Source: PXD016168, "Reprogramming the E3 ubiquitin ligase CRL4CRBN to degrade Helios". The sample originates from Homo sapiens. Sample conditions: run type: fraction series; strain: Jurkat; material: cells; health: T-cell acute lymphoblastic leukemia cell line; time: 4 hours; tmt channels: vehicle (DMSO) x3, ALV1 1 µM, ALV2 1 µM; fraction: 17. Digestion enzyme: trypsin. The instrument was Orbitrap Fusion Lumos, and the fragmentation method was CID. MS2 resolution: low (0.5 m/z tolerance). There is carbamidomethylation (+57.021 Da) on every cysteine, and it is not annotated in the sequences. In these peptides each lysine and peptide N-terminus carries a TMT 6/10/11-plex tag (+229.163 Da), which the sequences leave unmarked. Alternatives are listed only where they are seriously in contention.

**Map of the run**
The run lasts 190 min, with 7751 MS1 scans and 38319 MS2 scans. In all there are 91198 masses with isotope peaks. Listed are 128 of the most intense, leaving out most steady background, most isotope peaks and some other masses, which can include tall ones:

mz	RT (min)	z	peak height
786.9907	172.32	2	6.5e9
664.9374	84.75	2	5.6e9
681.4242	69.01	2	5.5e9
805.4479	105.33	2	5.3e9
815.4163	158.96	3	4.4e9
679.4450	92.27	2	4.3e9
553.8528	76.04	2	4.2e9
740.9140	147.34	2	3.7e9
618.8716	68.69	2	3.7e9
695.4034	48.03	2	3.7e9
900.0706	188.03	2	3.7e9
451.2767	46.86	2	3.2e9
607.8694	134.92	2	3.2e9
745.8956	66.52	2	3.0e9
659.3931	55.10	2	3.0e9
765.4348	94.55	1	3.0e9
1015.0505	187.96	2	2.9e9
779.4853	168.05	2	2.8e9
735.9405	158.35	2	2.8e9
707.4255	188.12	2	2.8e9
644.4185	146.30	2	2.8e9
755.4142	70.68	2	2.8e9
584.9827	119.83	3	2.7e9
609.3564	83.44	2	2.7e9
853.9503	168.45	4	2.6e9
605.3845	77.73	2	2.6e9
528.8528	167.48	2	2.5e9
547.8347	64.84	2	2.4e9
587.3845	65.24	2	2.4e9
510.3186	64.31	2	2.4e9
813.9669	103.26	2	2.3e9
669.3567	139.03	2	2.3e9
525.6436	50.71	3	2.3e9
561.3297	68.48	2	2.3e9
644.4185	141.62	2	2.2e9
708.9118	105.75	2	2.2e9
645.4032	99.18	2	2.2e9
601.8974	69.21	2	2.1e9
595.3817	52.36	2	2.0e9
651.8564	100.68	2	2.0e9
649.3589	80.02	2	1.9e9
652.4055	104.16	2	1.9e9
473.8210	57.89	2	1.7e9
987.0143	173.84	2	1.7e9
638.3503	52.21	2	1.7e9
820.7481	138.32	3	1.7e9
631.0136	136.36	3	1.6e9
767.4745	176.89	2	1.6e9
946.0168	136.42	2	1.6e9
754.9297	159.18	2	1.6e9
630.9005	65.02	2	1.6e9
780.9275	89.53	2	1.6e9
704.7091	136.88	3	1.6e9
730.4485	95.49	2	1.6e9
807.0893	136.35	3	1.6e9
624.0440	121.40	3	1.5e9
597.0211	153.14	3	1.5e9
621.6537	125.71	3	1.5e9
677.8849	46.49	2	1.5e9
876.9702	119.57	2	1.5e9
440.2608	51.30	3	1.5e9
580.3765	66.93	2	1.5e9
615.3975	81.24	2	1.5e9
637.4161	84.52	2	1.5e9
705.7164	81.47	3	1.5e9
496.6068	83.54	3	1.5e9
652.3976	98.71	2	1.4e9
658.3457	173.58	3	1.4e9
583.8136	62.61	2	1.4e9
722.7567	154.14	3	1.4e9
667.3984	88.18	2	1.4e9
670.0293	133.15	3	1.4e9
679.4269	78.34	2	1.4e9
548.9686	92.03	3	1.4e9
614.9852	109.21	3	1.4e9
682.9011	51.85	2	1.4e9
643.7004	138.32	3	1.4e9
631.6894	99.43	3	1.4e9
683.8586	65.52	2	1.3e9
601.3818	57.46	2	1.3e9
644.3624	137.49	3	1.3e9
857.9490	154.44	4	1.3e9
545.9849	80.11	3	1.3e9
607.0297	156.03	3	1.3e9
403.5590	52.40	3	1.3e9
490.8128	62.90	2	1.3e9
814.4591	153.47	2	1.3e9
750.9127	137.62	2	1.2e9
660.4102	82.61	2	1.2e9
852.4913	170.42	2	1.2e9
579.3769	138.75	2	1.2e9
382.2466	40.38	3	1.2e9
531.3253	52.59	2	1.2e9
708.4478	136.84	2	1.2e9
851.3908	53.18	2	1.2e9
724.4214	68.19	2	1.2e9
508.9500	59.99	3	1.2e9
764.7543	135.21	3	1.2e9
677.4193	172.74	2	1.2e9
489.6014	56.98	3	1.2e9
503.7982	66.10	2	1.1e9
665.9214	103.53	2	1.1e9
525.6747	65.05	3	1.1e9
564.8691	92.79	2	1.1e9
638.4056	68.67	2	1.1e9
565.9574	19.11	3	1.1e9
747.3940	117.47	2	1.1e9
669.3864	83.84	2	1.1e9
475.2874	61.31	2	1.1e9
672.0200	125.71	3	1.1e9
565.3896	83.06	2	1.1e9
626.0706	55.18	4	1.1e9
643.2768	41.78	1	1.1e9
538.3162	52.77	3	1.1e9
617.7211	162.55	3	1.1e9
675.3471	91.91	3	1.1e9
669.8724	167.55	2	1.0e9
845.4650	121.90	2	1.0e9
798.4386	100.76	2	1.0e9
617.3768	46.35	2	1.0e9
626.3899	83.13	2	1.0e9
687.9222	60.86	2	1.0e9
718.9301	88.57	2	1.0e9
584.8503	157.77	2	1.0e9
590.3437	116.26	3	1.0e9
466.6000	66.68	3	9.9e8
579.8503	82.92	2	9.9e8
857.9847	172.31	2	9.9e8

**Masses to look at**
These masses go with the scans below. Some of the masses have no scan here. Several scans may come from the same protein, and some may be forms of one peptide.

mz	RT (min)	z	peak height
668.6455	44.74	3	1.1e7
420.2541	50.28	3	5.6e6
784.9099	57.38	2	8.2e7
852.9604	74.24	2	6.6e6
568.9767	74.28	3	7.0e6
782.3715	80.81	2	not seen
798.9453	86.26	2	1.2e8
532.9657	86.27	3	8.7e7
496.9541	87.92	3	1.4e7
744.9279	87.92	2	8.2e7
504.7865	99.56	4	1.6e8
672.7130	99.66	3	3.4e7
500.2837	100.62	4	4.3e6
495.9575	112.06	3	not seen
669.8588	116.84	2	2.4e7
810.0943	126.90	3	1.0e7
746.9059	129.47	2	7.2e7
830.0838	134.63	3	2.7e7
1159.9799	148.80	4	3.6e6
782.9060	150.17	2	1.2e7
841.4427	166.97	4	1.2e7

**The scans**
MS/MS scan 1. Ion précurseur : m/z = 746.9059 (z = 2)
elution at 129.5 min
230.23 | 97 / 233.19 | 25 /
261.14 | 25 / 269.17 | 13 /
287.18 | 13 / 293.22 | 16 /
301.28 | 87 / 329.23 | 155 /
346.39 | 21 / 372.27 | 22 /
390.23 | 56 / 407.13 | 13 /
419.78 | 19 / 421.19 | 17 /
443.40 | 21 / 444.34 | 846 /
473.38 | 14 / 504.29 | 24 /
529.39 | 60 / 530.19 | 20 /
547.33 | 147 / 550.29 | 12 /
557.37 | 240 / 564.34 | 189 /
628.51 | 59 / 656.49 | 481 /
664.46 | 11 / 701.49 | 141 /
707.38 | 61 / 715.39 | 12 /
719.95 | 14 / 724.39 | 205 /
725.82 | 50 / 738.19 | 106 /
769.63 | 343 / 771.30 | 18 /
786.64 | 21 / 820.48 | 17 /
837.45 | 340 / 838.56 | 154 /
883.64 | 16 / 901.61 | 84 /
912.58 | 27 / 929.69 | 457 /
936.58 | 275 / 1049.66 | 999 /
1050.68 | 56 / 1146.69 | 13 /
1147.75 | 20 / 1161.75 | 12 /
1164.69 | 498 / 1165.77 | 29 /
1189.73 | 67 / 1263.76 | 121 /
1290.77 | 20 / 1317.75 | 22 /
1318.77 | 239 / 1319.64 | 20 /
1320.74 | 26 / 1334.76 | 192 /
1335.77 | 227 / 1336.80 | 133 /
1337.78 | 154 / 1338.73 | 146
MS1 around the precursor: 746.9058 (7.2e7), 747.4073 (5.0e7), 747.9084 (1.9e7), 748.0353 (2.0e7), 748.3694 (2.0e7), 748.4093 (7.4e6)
Peaks accounted for:
y(8)	1049.66
b(2)	444.34
y(9)	1164.69
b(4)	656.49
b(6)	929.69
b(5)	769.63
y(6)	837.45
y(7)	936.58
b(3)	557.37
b(9)	1318.77
y(5)	724.39
y(4)	564.34
b(1)	329.23
y(6) iso1	838.56
y(4)-NH3	547.33
prec-H2O++	738.19
a(1)	301.28
a(6)	901.61
b(8)	1189.73
y(5)-NH3	707.38
a(3)	529.39
a(4)	628.51
y(8) iso1	1050.68
y(9) iso1	1165.77
b(6)-NH3	912.58
b(9) iso1	1319.64
y(9)-NH3	1147.75
Proposed peptide: VDLVLCPYER [0.99]
From: DNA nucleotidylexotransferase (DNTT, P04053)

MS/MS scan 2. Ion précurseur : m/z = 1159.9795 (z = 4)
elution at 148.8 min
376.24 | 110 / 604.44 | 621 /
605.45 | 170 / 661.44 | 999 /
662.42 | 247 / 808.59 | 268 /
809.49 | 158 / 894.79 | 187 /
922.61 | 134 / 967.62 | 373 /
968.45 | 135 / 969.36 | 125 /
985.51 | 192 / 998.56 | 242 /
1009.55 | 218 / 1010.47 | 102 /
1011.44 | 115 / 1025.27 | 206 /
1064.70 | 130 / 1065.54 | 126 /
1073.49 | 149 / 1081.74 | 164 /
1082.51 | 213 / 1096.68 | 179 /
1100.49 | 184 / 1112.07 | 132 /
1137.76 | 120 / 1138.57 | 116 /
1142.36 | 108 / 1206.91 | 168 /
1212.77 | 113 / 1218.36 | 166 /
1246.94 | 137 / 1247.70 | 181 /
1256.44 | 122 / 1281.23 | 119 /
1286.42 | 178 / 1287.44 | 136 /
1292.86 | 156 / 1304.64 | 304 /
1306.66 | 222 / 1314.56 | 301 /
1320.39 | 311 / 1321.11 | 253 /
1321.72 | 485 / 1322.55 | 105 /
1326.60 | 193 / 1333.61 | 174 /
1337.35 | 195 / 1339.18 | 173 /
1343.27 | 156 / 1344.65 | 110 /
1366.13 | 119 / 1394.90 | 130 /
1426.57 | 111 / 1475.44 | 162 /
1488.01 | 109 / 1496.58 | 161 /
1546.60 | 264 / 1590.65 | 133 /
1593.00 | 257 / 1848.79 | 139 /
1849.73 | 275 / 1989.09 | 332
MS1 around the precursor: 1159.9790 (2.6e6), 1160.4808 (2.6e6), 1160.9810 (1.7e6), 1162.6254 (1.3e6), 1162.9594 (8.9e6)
Peaks accounted for: none made
Proposed peptide: none found

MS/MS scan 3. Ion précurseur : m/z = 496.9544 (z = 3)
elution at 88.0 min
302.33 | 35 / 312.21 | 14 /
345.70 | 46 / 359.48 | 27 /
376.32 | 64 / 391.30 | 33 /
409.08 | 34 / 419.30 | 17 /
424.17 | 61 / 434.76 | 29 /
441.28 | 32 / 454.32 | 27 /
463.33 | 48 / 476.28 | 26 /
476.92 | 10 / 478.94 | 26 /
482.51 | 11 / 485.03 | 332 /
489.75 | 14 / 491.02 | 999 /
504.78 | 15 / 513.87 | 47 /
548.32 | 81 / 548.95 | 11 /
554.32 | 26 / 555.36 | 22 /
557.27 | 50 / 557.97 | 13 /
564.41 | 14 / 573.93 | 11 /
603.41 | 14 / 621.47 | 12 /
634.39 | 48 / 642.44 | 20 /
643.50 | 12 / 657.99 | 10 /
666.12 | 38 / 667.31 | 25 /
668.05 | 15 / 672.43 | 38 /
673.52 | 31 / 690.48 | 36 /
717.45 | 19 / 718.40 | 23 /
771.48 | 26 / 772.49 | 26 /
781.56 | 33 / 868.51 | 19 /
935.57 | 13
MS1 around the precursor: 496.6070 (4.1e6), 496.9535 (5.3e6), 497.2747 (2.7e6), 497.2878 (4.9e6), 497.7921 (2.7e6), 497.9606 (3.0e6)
Peaks accounted for:
prec-H2O+++	491.02
y(7)++	485.03
b(8)-H2O++	548.32
y(1)	376.32
b(3)	634.39
b(7)++	513.87
b(4)	781.56
b(4)++	391.30
b(5)++	434.76
Proposed peptide: YQIFSGTSK [0.99]
From: N-myc-interactor (NMI, Q13287)

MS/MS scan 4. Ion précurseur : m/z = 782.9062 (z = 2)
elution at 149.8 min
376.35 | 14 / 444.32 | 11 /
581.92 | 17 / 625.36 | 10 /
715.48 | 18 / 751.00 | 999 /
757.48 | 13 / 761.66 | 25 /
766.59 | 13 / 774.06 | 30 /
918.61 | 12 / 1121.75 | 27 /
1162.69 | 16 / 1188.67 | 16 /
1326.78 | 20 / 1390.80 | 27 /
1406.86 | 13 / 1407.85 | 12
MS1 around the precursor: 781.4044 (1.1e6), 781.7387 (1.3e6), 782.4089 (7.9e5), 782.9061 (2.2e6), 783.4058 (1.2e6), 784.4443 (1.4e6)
Peaks accounted for:
prec-H2O++	774.06
b(10)	1390.80
b(8)	1162.69
Proposed peptide: M[Oxidation]YYFGIAALDR [0.90]
From: CCR4-NOT transcription complex subunit 1 (CNOT1, A5YKK6)

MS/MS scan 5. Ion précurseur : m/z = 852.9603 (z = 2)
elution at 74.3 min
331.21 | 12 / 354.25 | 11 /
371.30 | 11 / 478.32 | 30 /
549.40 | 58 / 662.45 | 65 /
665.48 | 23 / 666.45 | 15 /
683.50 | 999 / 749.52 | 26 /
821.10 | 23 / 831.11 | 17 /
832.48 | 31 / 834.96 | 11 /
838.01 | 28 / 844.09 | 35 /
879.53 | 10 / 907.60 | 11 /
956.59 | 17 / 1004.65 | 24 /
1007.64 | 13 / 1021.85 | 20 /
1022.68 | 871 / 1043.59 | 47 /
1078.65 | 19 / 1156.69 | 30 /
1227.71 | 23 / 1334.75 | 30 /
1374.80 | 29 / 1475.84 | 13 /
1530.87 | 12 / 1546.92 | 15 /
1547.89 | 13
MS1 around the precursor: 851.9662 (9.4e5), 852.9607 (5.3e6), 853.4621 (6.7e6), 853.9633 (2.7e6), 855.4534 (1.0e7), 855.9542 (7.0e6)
Peaks accounted for:
y(6)	683.50
b(8)	1022.68
b(4)	662.45
b(3)	549.40
y(10)	1043.59
prec-H2O++	844.09
b(6)-H2O	832.48
b(11)	1334.75
y(11)	1156.69
b(2)	478.32
y(13)	1374.80
b(5)	749.52
b(8)-H2O	1004.65
y(12)	1227.71
y(6)-H2O	665.48
b(13)	1530.87
b(7)	907.60
y(3)	371.30
Proposed peptide: TFALSTGDPSQPVR [0.99]
From: Inosine triphosphate pyrophosphatase (ITPA, Q9BY32)

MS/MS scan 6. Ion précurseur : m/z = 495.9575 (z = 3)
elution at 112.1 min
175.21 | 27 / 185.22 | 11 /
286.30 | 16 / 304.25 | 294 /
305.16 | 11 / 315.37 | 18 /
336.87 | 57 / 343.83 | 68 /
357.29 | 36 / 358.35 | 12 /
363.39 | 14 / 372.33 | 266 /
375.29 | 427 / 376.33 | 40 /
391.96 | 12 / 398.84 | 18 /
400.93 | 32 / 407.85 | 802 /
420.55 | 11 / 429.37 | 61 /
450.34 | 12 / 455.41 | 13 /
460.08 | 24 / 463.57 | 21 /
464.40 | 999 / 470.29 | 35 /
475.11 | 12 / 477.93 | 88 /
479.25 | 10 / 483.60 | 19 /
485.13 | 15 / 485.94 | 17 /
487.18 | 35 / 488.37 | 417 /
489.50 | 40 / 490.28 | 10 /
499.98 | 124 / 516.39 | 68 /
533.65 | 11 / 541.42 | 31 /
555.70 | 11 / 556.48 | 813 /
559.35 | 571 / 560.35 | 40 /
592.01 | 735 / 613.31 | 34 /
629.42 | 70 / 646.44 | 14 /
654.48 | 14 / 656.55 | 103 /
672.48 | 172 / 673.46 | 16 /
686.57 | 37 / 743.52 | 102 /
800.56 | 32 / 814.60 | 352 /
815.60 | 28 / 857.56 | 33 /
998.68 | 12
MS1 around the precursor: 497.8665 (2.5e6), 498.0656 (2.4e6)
Peaks accounted for:
b(9)++	464.40
b(11)++	556.48
b(8)++	407.85
b(12)++	592.01
y(5)	559.35
y(3)	375.29
y(4)	488.37
b(8)	814.60
y(2)	304.25
y(7)++ or b(7)++	372.33
y(6)	672.48
b(10)++	499.98
b(13)++	656.55
y(7) or b(7)	743.52
b(5)	629.42
b(4)	516.39
y(9)++	429.37
y(6)++	336.87
y(3) iso1	376.33
y(4) iso1	489.50
y(5) iso1	560.35
b(6)	686.57
y(4)-H2O	470.29
y(9)	857.56
y(8)++	400.93
y(8)	800.56
y(5)-H2O	541.42
b(8) iso1	815.60
y(1)	175.21
y(6) iso1	673.46
b(10)	998.68
Proposed peptide: GSAALGGALALAER [0.99]
From: Mitotic-spindle organizing protein 2B (MZT2B, Q6NZ67)

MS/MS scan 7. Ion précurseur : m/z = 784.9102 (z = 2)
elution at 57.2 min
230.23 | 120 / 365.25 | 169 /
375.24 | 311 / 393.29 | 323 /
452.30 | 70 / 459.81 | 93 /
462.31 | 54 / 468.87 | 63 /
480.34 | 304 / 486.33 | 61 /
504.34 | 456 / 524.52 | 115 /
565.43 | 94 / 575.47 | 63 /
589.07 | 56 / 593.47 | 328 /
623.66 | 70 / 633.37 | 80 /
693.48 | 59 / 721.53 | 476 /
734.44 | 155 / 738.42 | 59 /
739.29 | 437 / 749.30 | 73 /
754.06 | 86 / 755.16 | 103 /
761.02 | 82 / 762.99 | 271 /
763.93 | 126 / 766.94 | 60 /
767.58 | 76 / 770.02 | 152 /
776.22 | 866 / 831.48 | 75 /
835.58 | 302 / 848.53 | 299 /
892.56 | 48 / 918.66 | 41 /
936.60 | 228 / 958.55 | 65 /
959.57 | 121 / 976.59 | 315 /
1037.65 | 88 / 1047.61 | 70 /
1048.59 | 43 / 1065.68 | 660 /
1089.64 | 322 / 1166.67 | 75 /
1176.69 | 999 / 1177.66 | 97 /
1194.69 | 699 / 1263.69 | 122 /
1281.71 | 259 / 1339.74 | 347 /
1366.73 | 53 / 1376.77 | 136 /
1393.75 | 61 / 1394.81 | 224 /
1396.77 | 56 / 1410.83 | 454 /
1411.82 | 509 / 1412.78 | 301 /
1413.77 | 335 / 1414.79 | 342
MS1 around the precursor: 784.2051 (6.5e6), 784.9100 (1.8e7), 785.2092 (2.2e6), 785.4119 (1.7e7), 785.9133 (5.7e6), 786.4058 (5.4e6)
Peaks accounted for:
y(10)	1176.69
prec-H2O++	776.22
b(8)	1194.69
b(7)	1065.68
b(4)	721.53
y(4)	504.34
b(3)	593.47
b(1)	393.29
y(9)	1089.64
y(8)	976.59
y(3)	375.24
b(2)	480.34
b(5)	835.58
y(7)	848.53
b(9)	1281.71
b(6)	936.60
b(10)	1394.81
a(1)	365.25
y(6)	734.44
b(10)-H2O	1376.77
b(9)-H2O	1263.69
y(8)-NH3	959.57
a(3)	565.43
a(7)	1037.65
y(5)	633.37
y(7)-NH3	831.48
a(8)	1166.67
b(7)-H2O	1047.61
a(2)	452.30
y(8)-H2O	958.55
b(3)-H2O	575.47
y(4)-H2O	486.33
a(4)	693.48
y(10)++	589.07
b(2)-H2O	462.31
a(10)	1366.73
b(6)-H2O	918.66
Proposed peptide: YSLQNTEESLR [0.99]
From: Centromere protein M (CENPM, Q9NSP4)

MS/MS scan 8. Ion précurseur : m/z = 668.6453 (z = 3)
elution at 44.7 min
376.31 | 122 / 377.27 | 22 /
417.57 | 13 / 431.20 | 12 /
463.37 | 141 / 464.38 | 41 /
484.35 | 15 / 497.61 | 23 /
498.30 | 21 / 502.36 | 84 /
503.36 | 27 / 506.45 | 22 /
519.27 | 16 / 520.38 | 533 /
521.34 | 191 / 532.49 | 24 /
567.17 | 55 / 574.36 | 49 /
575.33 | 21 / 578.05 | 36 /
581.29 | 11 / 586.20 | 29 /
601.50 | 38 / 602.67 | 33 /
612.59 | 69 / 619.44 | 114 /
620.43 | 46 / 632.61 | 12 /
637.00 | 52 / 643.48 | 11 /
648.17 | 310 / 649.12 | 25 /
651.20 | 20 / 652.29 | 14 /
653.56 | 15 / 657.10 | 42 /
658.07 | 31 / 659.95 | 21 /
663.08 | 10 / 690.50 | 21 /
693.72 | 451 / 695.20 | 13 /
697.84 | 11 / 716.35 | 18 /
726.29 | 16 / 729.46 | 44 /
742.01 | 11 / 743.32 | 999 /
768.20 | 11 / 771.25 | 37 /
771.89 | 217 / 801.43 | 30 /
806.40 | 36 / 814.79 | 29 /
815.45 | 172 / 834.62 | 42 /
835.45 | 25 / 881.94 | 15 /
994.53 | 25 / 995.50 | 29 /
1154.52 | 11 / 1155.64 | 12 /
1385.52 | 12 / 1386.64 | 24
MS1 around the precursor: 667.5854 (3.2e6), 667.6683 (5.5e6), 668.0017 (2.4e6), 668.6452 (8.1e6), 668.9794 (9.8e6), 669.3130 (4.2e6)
Peaks accounted for:
y(3)	520.38
b(9)++	693.72
y(3) iso1	521.34
y(2)	463.37
y(1)	376.31
y(4)	619.44
y(3)-H2O	502.36
b(3)	574.36
y(4) iso1	620.43
y(2) iso1	464.38
y(4)-H2O	601.50
b(12)++	814.79
b(6)	994.53
y(1) iso1	377.27
y(5)	690.50
b(3) iso1	575.33
b(7)	1154.52
Proposed peptide: PSCPYCCCAVGSK [0.99]
From: Protein HIRA (HIRA, P54198)

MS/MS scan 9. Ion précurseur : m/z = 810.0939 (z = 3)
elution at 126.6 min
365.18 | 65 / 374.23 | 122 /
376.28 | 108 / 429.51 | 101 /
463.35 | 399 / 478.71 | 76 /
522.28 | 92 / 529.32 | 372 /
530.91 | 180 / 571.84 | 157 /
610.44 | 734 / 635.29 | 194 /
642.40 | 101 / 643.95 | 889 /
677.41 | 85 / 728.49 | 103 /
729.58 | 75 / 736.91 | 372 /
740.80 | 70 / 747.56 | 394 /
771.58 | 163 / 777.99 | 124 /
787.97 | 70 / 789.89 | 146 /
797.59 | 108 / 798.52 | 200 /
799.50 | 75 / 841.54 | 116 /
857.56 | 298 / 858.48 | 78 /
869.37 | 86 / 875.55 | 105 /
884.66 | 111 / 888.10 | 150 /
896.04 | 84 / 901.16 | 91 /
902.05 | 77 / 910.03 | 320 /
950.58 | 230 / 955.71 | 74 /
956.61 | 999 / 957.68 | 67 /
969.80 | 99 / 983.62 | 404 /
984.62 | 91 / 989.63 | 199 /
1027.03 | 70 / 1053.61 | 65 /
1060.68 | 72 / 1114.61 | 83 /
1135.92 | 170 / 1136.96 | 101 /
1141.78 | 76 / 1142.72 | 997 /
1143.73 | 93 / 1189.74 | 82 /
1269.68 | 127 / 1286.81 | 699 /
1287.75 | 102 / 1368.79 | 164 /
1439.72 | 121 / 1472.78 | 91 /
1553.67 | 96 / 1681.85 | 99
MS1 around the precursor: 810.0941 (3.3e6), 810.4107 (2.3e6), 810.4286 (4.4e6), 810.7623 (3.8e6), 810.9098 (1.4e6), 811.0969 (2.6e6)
Peaks accounted for:
b(7)	956.61
b(8)	1142.72
y(9)++	643.95
y(3)	610.44
y(9)	1286.81
b(15)++	983.62
y(2)	463.35
y(4)	747.56
y(10)++	736.91
b(3)	529.32
b(14)++	910.03
b(6)	857.56
y(14)++	950.58
y(6)	989.63
y(7)++	530.91
b(10)	1368.79
b(8)++	571.84
y(9)-NH3	1269.68
y(4)++	374.23
b(11)	1439.72
b(13)++ or y(12)-H2O++	841.54
y(1)	376.28
y(5)	875.55
y(9) iso1	1287.75
b(4)	642.40
b(13)	1681.85
b(8) iso1	1143.73
y(10)	1472.78
b(14)-H2O++	901.16
y(8)	1189.74
b(6) iso1	858.48
y(7)	1060.68
b(16)++	1027.03
b(7) iso1	957.68
Proposed peptide: PSDLSQVWPEANQHFSK [0.99]
From: CCR4-NOT transcription complex subunit 1 (CNOT1, A5YKK6)

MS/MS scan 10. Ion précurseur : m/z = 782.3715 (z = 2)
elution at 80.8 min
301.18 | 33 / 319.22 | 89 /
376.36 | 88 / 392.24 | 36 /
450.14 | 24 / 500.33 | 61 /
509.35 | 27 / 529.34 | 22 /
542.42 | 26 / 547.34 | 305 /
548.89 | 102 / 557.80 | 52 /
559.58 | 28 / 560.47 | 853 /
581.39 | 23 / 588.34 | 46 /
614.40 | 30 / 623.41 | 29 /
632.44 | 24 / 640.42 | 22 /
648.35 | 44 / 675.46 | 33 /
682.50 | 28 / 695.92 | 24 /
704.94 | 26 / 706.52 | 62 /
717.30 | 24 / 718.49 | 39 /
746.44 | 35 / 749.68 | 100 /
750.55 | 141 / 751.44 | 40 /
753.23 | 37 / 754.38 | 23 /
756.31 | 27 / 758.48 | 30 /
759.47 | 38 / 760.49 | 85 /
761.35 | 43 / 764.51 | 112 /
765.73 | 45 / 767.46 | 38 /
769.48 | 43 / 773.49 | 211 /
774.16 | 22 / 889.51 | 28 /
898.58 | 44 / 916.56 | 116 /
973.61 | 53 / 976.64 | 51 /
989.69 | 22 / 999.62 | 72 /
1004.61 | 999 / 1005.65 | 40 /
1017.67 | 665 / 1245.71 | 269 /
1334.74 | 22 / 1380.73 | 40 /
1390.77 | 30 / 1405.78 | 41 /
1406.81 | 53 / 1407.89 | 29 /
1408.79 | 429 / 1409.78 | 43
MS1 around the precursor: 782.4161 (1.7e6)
Peaks accounted for:
b(7)	1017.67
b(10)	1408.79
y(4)	547.34
b(9)	1245.71
prec-H2O++	773.49
b(6)	916.56
y(2)	319.22
b(7)-H2O	999.62
y(5)	648.35
b(6)-H2O	898.58
b(10) iso1	1409.78
b(5)	769.48
a(10)	1380.73
y(2)-H2O	301.18
b(10)-H2O	1390.77
b(4)	682.50
y(3)	450.14
b(3)	581.39
y(4)-H2O	529.34
Proposed peptide: TYSTSFTPMYH [0.99]
From: Glutathione reductase, mitochondrial (GSR, P00390)

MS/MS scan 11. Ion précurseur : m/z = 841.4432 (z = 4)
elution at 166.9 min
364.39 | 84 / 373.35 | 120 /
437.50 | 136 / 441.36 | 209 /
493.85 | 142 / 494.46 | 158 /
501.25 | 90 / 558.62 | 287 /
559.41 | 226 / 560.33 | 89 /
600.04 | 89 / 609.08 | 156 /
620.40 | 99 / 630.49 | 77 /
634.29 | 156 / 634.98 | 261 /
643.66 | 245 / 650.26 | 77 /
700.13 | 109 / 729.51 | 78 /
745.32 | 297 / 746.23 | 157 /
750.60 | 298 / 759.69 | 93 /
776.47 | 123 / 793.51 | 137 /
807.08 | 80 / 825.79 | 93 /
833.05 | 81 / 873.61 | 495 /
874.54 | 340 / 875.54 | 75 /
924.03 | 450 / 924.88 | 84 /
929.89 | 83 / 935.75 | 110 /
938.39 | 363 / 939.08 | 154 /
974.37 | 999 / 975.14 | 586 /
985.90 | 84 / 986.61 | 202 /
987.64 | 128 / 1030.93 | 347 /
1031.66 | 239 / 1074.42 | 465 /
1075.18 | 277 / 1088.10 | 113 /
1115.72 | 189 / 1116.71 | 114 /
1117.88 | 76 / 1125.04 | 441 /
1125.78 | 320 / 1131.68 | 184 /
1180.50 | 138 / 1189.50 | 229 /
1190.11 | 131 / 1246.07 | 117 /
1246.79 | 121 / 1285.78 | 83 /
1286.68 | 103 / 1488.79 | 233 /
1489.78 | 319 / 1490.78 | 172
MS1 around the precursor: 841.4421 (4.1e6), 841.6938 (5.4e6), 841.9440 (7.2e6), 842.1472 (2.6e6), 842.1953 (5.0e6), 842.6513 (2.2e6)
Peaks accounted for:
y(15)++	974.37
b(5) or y(21)+++	873.61
y(17)++	1074.42
y(18)++	1125.04
b(12)++	938.39
y(16)++	1030.93
y(13)	1488.79
y(19)++	1189.50
b(6) or b(13)++	986.61
b(7)	1115.72
b(8)++	609.08
b(5)++	437.50
y(20)++	1246.07
b(7) iso1	1116.71
y(22)+++	935.75
b(9)-NH3	1286.68
b(9)-H2O	1285.78
Proposed peptide: TLDWQLETSITKPFDECGGTTHVLR [0.90]
From: Protein HIRA (HIRA, P54198)

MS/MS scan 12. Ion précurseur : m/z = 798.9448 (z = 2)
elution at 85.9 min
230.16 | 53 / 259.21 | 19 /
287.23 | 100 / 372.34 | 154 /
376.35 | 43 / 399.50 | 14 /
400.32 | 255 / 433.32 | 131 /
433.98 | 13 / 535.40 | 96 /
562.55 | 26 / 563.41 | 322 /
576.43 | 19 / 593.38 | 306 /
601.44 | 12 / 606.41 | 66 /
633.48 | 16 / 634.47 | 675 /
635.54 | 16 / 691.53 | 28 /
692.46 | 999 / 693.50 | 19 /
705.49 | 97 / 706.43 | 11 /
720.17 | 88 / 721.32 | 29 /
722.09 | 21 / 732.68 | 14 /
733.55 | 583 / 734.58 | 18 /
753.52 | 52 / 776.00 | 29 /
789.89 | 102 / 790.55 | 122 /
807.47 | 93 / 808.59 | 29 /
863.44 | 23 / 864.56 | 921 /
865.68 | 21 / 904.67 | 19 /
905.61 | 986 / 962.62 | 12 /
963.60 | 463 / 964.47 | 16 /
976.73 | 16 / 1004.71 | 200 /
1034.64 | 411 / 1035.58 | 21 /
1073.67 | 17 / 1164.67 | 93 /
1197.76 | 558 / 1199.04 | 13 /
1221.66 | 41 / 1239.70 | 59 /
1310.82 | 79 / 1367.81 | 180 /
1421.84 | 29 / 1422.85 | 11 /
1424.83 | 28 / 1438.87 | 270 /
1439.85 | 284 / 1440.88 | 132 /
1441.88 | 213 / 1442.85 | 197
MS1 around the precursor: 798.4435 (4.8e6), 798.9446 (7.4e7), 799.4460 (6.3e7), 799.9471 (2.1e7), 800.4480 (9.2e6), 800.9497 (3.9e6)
Peaks accounted for:
y(4)	692.46
b(7)	905.61
y(6)	864.56
b(4)	634.47
b(5)	733.55
y(9)	1197.76
y(7)	963.60
y(8)	1034.64
b(3)	563.41
y(3)	593.38
b(2)	400.32
b(8)	1004.71
a(2)	372.34
y(2)	433.32
prec-H2O++	789.89
b(1)	287.23
a(5)	705.49
a(3)	535.40
b(9)	1164.67
y(5)	807.47
y(10)	1310.82
a(4)	606.41
y(1)	376.35
b(10)	1221.66
y(5) iso1	808.59
y(6) iso1	865.68
y(8) iso1	1035.58
y(4) iso1	693.50
b(5) iso1	734.58
y(7) iso1	964.47
b(4) iso1	635.54
Proposed peptide: GIYAVGDVCGK [0.99]
From: Glutathione reductase, mitochondrial (GSR, P00390)

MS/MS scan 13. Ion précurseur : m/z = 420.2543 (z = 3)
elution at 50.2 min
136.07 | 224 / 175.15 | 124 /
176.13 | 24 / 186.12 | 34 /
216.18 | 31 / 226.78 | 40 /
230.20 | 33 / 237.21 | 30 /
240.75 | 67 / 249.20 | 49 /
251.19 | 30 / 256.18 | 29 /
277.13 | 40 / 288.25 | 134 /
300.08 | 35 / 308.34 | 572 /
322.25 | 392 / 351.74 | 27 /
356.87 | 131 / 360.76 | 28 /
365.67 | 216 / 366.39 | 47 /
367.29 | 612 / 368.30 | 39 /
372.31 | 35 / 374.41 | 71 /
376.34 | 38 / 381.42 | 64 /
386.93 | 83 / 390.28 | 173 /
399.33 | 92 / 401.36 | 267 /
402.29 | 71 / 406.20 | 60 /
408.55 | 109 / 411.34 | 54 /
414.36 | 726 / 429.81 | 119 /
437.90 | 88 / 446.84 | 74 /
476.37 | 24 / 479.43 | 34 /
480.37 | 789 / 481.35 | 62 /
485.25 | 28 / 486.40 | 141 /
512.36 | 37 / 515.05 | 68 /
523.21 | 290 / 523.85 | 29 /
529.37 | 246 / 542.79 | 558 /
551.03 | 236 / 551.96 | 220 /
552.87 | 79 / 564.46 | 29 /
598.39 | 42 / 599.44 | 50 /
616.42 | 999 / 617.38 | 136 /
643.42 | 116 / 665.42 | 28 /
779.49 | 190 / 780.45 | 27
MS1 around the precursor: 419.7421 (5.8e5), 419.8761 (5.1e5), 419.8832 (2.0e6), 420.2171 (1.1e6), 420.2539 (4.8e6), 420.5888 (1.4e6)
Peaks accounted for:
y(5)	616.42
b(2)	480.37
prec-H2O+++	414.36
b(1)	367.29
b(7)++	542.79
b(3)++	322.25
y(3)	401.36
y(4)	529.37
imm(Y)	136.07
b(4)++	365.67
y(6)	779.49
y(6)++	390.28
b(6)++	486.40
y(5) iso1	617.38
y(2)	288.25
b(4)-H2O++	356.87
y(1)	175.15
b(5)++	429.81
b(3)	643.42
y(7)-H2O++	437.90
y(7)++	446.84
y(3) iso1	402.29
b(2)++	240.75
b(2) iso1	481.35
b(1) iso1	368.30
y(6) iso1	780.45
Proposed peptide: HIYSQLLR [0.99]
From: Erythroid differentiation-related factor 1 (EDRF1, Q3B7T1)

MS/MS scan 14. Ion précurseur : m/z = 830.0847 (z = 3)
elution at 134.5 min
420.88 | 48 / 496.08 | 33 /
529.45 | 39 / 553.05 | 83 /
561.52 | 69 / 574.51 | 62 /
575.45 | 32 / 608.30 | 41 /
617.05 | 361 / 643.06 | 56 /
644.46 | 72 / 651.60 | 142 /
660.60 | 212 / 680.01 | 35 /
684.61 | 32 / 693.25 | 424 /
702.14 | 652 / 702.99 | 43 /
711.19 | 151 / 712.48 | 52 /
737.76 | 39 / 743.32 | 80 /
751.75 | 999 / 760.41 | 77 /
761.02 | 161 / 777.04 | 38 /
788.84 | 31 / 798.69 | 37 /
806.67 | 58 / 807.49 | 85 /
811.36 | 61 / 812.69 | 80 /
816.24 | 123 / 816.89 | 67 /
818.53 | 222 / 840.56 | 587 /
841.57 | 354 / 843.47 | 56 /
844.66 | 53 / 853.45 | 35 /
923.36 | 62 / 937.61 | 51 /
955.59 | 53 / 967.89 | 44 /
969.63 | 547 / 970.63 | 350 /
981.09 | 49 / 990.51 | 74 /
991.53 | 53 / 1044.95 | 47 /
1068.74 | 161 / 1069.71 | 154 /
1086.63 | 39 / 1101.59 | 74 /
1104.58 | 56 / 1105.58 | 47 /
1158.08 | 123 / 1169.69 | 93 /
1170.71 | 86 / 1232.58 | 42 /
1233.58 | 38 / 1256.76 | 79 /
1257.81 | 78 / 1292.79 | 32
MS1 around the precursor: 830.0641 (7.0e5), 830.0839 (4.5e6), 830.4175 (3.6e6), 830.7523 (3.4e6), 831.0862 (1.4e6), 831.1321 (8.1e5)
Peaks accounted for:
b(10)-H2O++	702.14
y(7)	840.56
y(8)	969.63
y(12)++	693.25
b(8)++	617.05
y(7) iso1	841.57
y(8) iso1	970.63
b(9)++	660.60
y(9)	1068.74
b(10)++	711.19
b(9)-H2O++	651.60
b(12)-H2O++ or b(12)-NH3++	816.24
y(10)	1169.69
y(10) iso1	1170.71
b(7)++	553.05
y(11)	1256.76
y(11) iso1	1257.81
b(11)++	760.41
b(6)	990.51
y(5)	644.46
b(5)	843.47
b(7)	1104.58
b(6) iso1	991.53
b(4)	712.48
y(7)++	420.88
b(7) iso1	1105.58
b(8)	1232.58
y(4)	529.45
b(7)-H2O	1086.63
b(8) iso1	1233.58
Proposed peptide: HETDMFNQSTVEPVDQLLR [0.99]
From: Growth arrest-specific protein 7 (GAS7, O60861)

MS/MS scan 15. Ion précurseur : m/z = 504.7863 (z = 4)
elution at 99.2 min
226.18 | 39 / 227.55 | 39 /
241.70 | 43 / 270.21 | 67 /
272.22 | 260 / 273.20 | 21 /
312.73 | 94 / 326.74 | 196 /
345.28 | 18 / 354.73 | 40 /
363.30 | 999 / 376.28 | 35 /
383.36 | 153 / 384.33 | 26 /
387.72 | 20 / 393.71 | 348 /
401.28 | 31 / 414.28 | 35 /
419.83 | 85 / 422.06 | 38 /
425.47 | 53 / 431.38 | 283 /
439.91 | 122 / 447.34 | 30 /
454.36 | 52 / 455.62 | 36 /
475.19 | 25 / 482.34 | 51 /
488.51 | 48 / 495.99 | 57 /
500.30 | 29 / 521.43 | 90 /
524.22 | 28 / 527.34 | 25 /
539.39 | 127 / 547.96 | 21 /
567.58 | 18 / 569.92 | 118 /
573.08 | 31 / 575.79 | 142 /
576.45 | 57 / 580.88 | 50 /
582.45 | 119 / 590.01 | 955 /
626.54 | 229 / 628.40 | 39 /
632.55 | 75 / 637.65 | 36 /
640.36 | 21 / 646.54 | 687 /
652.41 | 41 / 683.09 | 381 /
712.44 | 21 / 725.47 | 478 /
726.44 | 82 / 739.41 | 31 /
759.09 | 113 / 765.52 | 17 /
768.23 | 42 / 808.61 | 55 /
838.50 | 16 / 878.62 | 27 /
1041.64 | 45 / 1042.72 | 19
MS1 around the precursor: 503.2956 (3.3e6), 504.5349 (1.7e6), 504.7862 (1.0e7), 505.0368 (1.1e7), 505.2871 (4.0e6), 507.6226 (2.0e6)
Peaks accounted for:
y(6)++	363.30
b(8)++	590.01
b(9)++	646.54
y(6)	725.47
y(11)++	683.09
b(8)+++	393.71
y(2)	272.22
y(10)++	626.54
b(4)++	326.74
b(5)++ or y(3)-H2O	383.36
b(3)	539.39
b(6)++	439.91
b(13)+++	582.45
y(9)++	569.92
b(11)++ or y(13)-H2O++	759.09
b(7)++ or b(3)-H2O	521.43
y(7)++	419.83
y(6) iso1	726.44
b(12)++	808.61
a(2)	454.36
y(8)++	488.51
b(7)	1041.64
y(13)++	768.23
b(4)	652.41
y(5)	628.40
y(3)	401.28
y(12)++	739.41
y(4)	500.30
b(6)	878.62
b(7) iso1	1042.72
b(1)	345.28
b(5)	765.52
y(7)	838.50
Proposed peptide: DHGLLIYHIPQVEPR [0.99]
From: Small ribosomal subunit protein mS40 (MRPS18B, Q9Y676)

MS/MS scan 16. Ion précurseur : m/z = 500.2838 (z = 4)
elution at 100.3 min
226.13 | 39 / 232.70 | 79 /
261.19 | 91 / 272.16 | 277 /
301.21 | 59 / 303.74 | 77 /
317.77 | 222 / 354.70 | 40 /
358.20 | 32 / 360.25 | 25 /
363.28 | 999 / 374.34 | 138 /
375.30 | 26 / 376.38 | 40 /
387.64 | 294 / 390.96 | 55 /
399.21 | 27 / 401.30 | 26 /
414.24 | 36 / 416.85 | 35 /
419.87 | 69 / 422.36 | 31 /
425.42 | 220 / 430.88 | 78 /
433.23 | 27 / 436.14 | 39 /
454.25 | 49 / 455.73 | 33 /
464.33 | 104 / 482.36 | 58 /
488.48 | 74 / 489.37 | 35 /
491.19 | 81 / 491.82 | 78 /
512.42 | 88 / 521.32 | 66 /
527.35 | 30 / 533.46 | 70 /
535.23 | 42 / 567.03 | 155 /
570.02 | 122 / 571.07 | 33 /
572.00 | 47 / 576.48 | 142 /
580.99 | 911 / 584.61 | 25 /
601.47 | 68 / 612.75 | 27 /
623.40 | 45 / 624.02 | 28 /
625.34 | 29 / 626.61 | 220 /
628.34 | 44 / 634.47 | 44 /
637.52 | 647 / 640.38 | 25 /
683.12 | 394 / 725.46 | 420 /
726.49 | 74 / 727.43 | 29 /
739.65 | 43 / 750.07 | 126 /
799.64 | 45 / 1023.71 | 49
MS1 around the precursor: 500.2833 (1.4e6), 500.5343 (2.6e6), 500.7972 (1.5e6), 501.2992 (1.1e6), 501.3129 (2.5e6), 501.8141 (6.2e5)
Relative to scan 15, the neutral mass is about 18.01 Da lighter. Recurring here: scan 15's y(6), y(6)++, y(7)++, y(8)++, y(9)++, y(10)++, y(11)++ and y(12)++. Shifted by that mass, divided by the ion's charge: scan 15's b(3) to 521.32, b(4) to 634.47, b(4)++ to 317.77, b(7) to 1023.71, b(8)++ to 580.99.
Peaks accounted for:
y(6)++	363.28
b(8)++	580.99
b(9)++	637.52
y(6)	725.46
y(11)++	683.12
b(8)+++	387.64
y(2)	272.16
b(4)++	317.77
y(10)++	626.61
b(9)+++	425.42
b(13)+++	576.48
b(5)++	374.34
b(11)++	750.07
y(9)++	570.02
b(2)	464.33
b(3)++	261.19
b(7)++ or y(13)+++	512.42
y(6) iso1	726.49
y(8)++	488.48
y(7)++	419.87
b(3)	521.32
y(4)-H2O	482.36
b(7)	1023.71
b(12)++	799.64
b(4)	634.47
y(12)++	739.65
y(3)	401.30
Proposed peptide: D[Dehydrated]HGLLIYHIPQVEPR [0.85]; else something else [0.15]
From: Small ribosomal subunit protein mS40 (MRPS18B, Q9Y676)

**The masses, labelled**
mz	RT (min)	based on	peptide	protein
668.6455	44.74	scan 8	PSCPYCCCAVGSK	HIRA
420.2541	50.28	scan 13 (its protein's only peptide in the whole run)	HIYSQLLR	EDRF1 (rests on one peptide)
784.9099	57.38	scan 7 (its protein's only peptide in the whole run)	YSLQNTEESLR	CENPM (rests on one peptide)
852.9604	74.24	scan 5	TFALSTGDPSQPVR	ITPA
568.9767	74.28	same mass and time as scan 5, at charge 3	TFALSTGDPSQPVR	ITPA
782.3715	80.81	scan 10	TYSTSFTPMYH	GSR
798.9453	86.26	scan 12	GIYAVGDVCGK	GSR
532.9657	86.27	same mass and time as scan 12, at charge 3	GIYAVGDVCGK	GSR
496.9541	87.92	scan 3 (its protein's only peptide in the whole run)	YQIFSGTSK	NMI (rests on one peptide)
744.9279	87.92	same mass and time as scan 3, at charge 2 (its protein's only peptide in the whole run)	YQIFSGTSK	NMI (rests on one peptide)
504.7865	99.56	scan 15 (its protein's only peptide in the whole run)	DHGLLIYHIPQVEPR	MRPS18B (rests on one peptide)
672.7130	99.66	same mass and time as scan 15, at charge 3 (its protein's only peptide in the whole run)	DHGLLIYHIPQVEPR	MRPS18B (rests on one peptide)
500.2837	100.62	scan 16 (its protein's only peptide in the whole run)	D[Dehydrated]HGLLIYHIPQVEPR	MRPS18B (rests on one peptide)
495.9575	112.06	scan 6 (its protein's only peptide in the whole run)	GSAALGGALALAER	MZT2B (rests on one peptide)
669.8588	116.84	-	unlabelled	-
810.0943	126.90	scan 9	PSDLSQVWPEANQHFSK	CNOT1
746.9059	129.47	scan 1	VDLVLCPYER	DNTT
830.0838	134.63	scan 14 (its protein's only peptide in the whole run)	HETDMFNQSTVEPVDQLLR	GAS7 (rests on one peptide)
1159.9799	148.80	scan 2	unlabelled	-
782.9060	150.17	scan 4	M[Oxidation]YYFGIAALDR	CNOT1
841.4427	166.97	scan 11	TLDWQLETSITKPFDECGGTTHVLR	HIRA

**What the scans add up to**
- Scans 4 and 9: 2 peptides of CCR4-NOT transcription complex subunit 1 (CNOT1, A5YKK6). These scans cover residues 826-842 and 950-960 of its 2376 residues.
- Scans 8 and 11: 2 peptides of Protein HIRA (HIRA, P54198). These scans cover residues 203-227 and 293-305 of its 1017 residues.
- Scans 10 and 12: 2 peptides of Glutathione reductase, mitochondrial (GSR, P00390). These scans cover residues 369-379 and 442-452 of its 522 residues.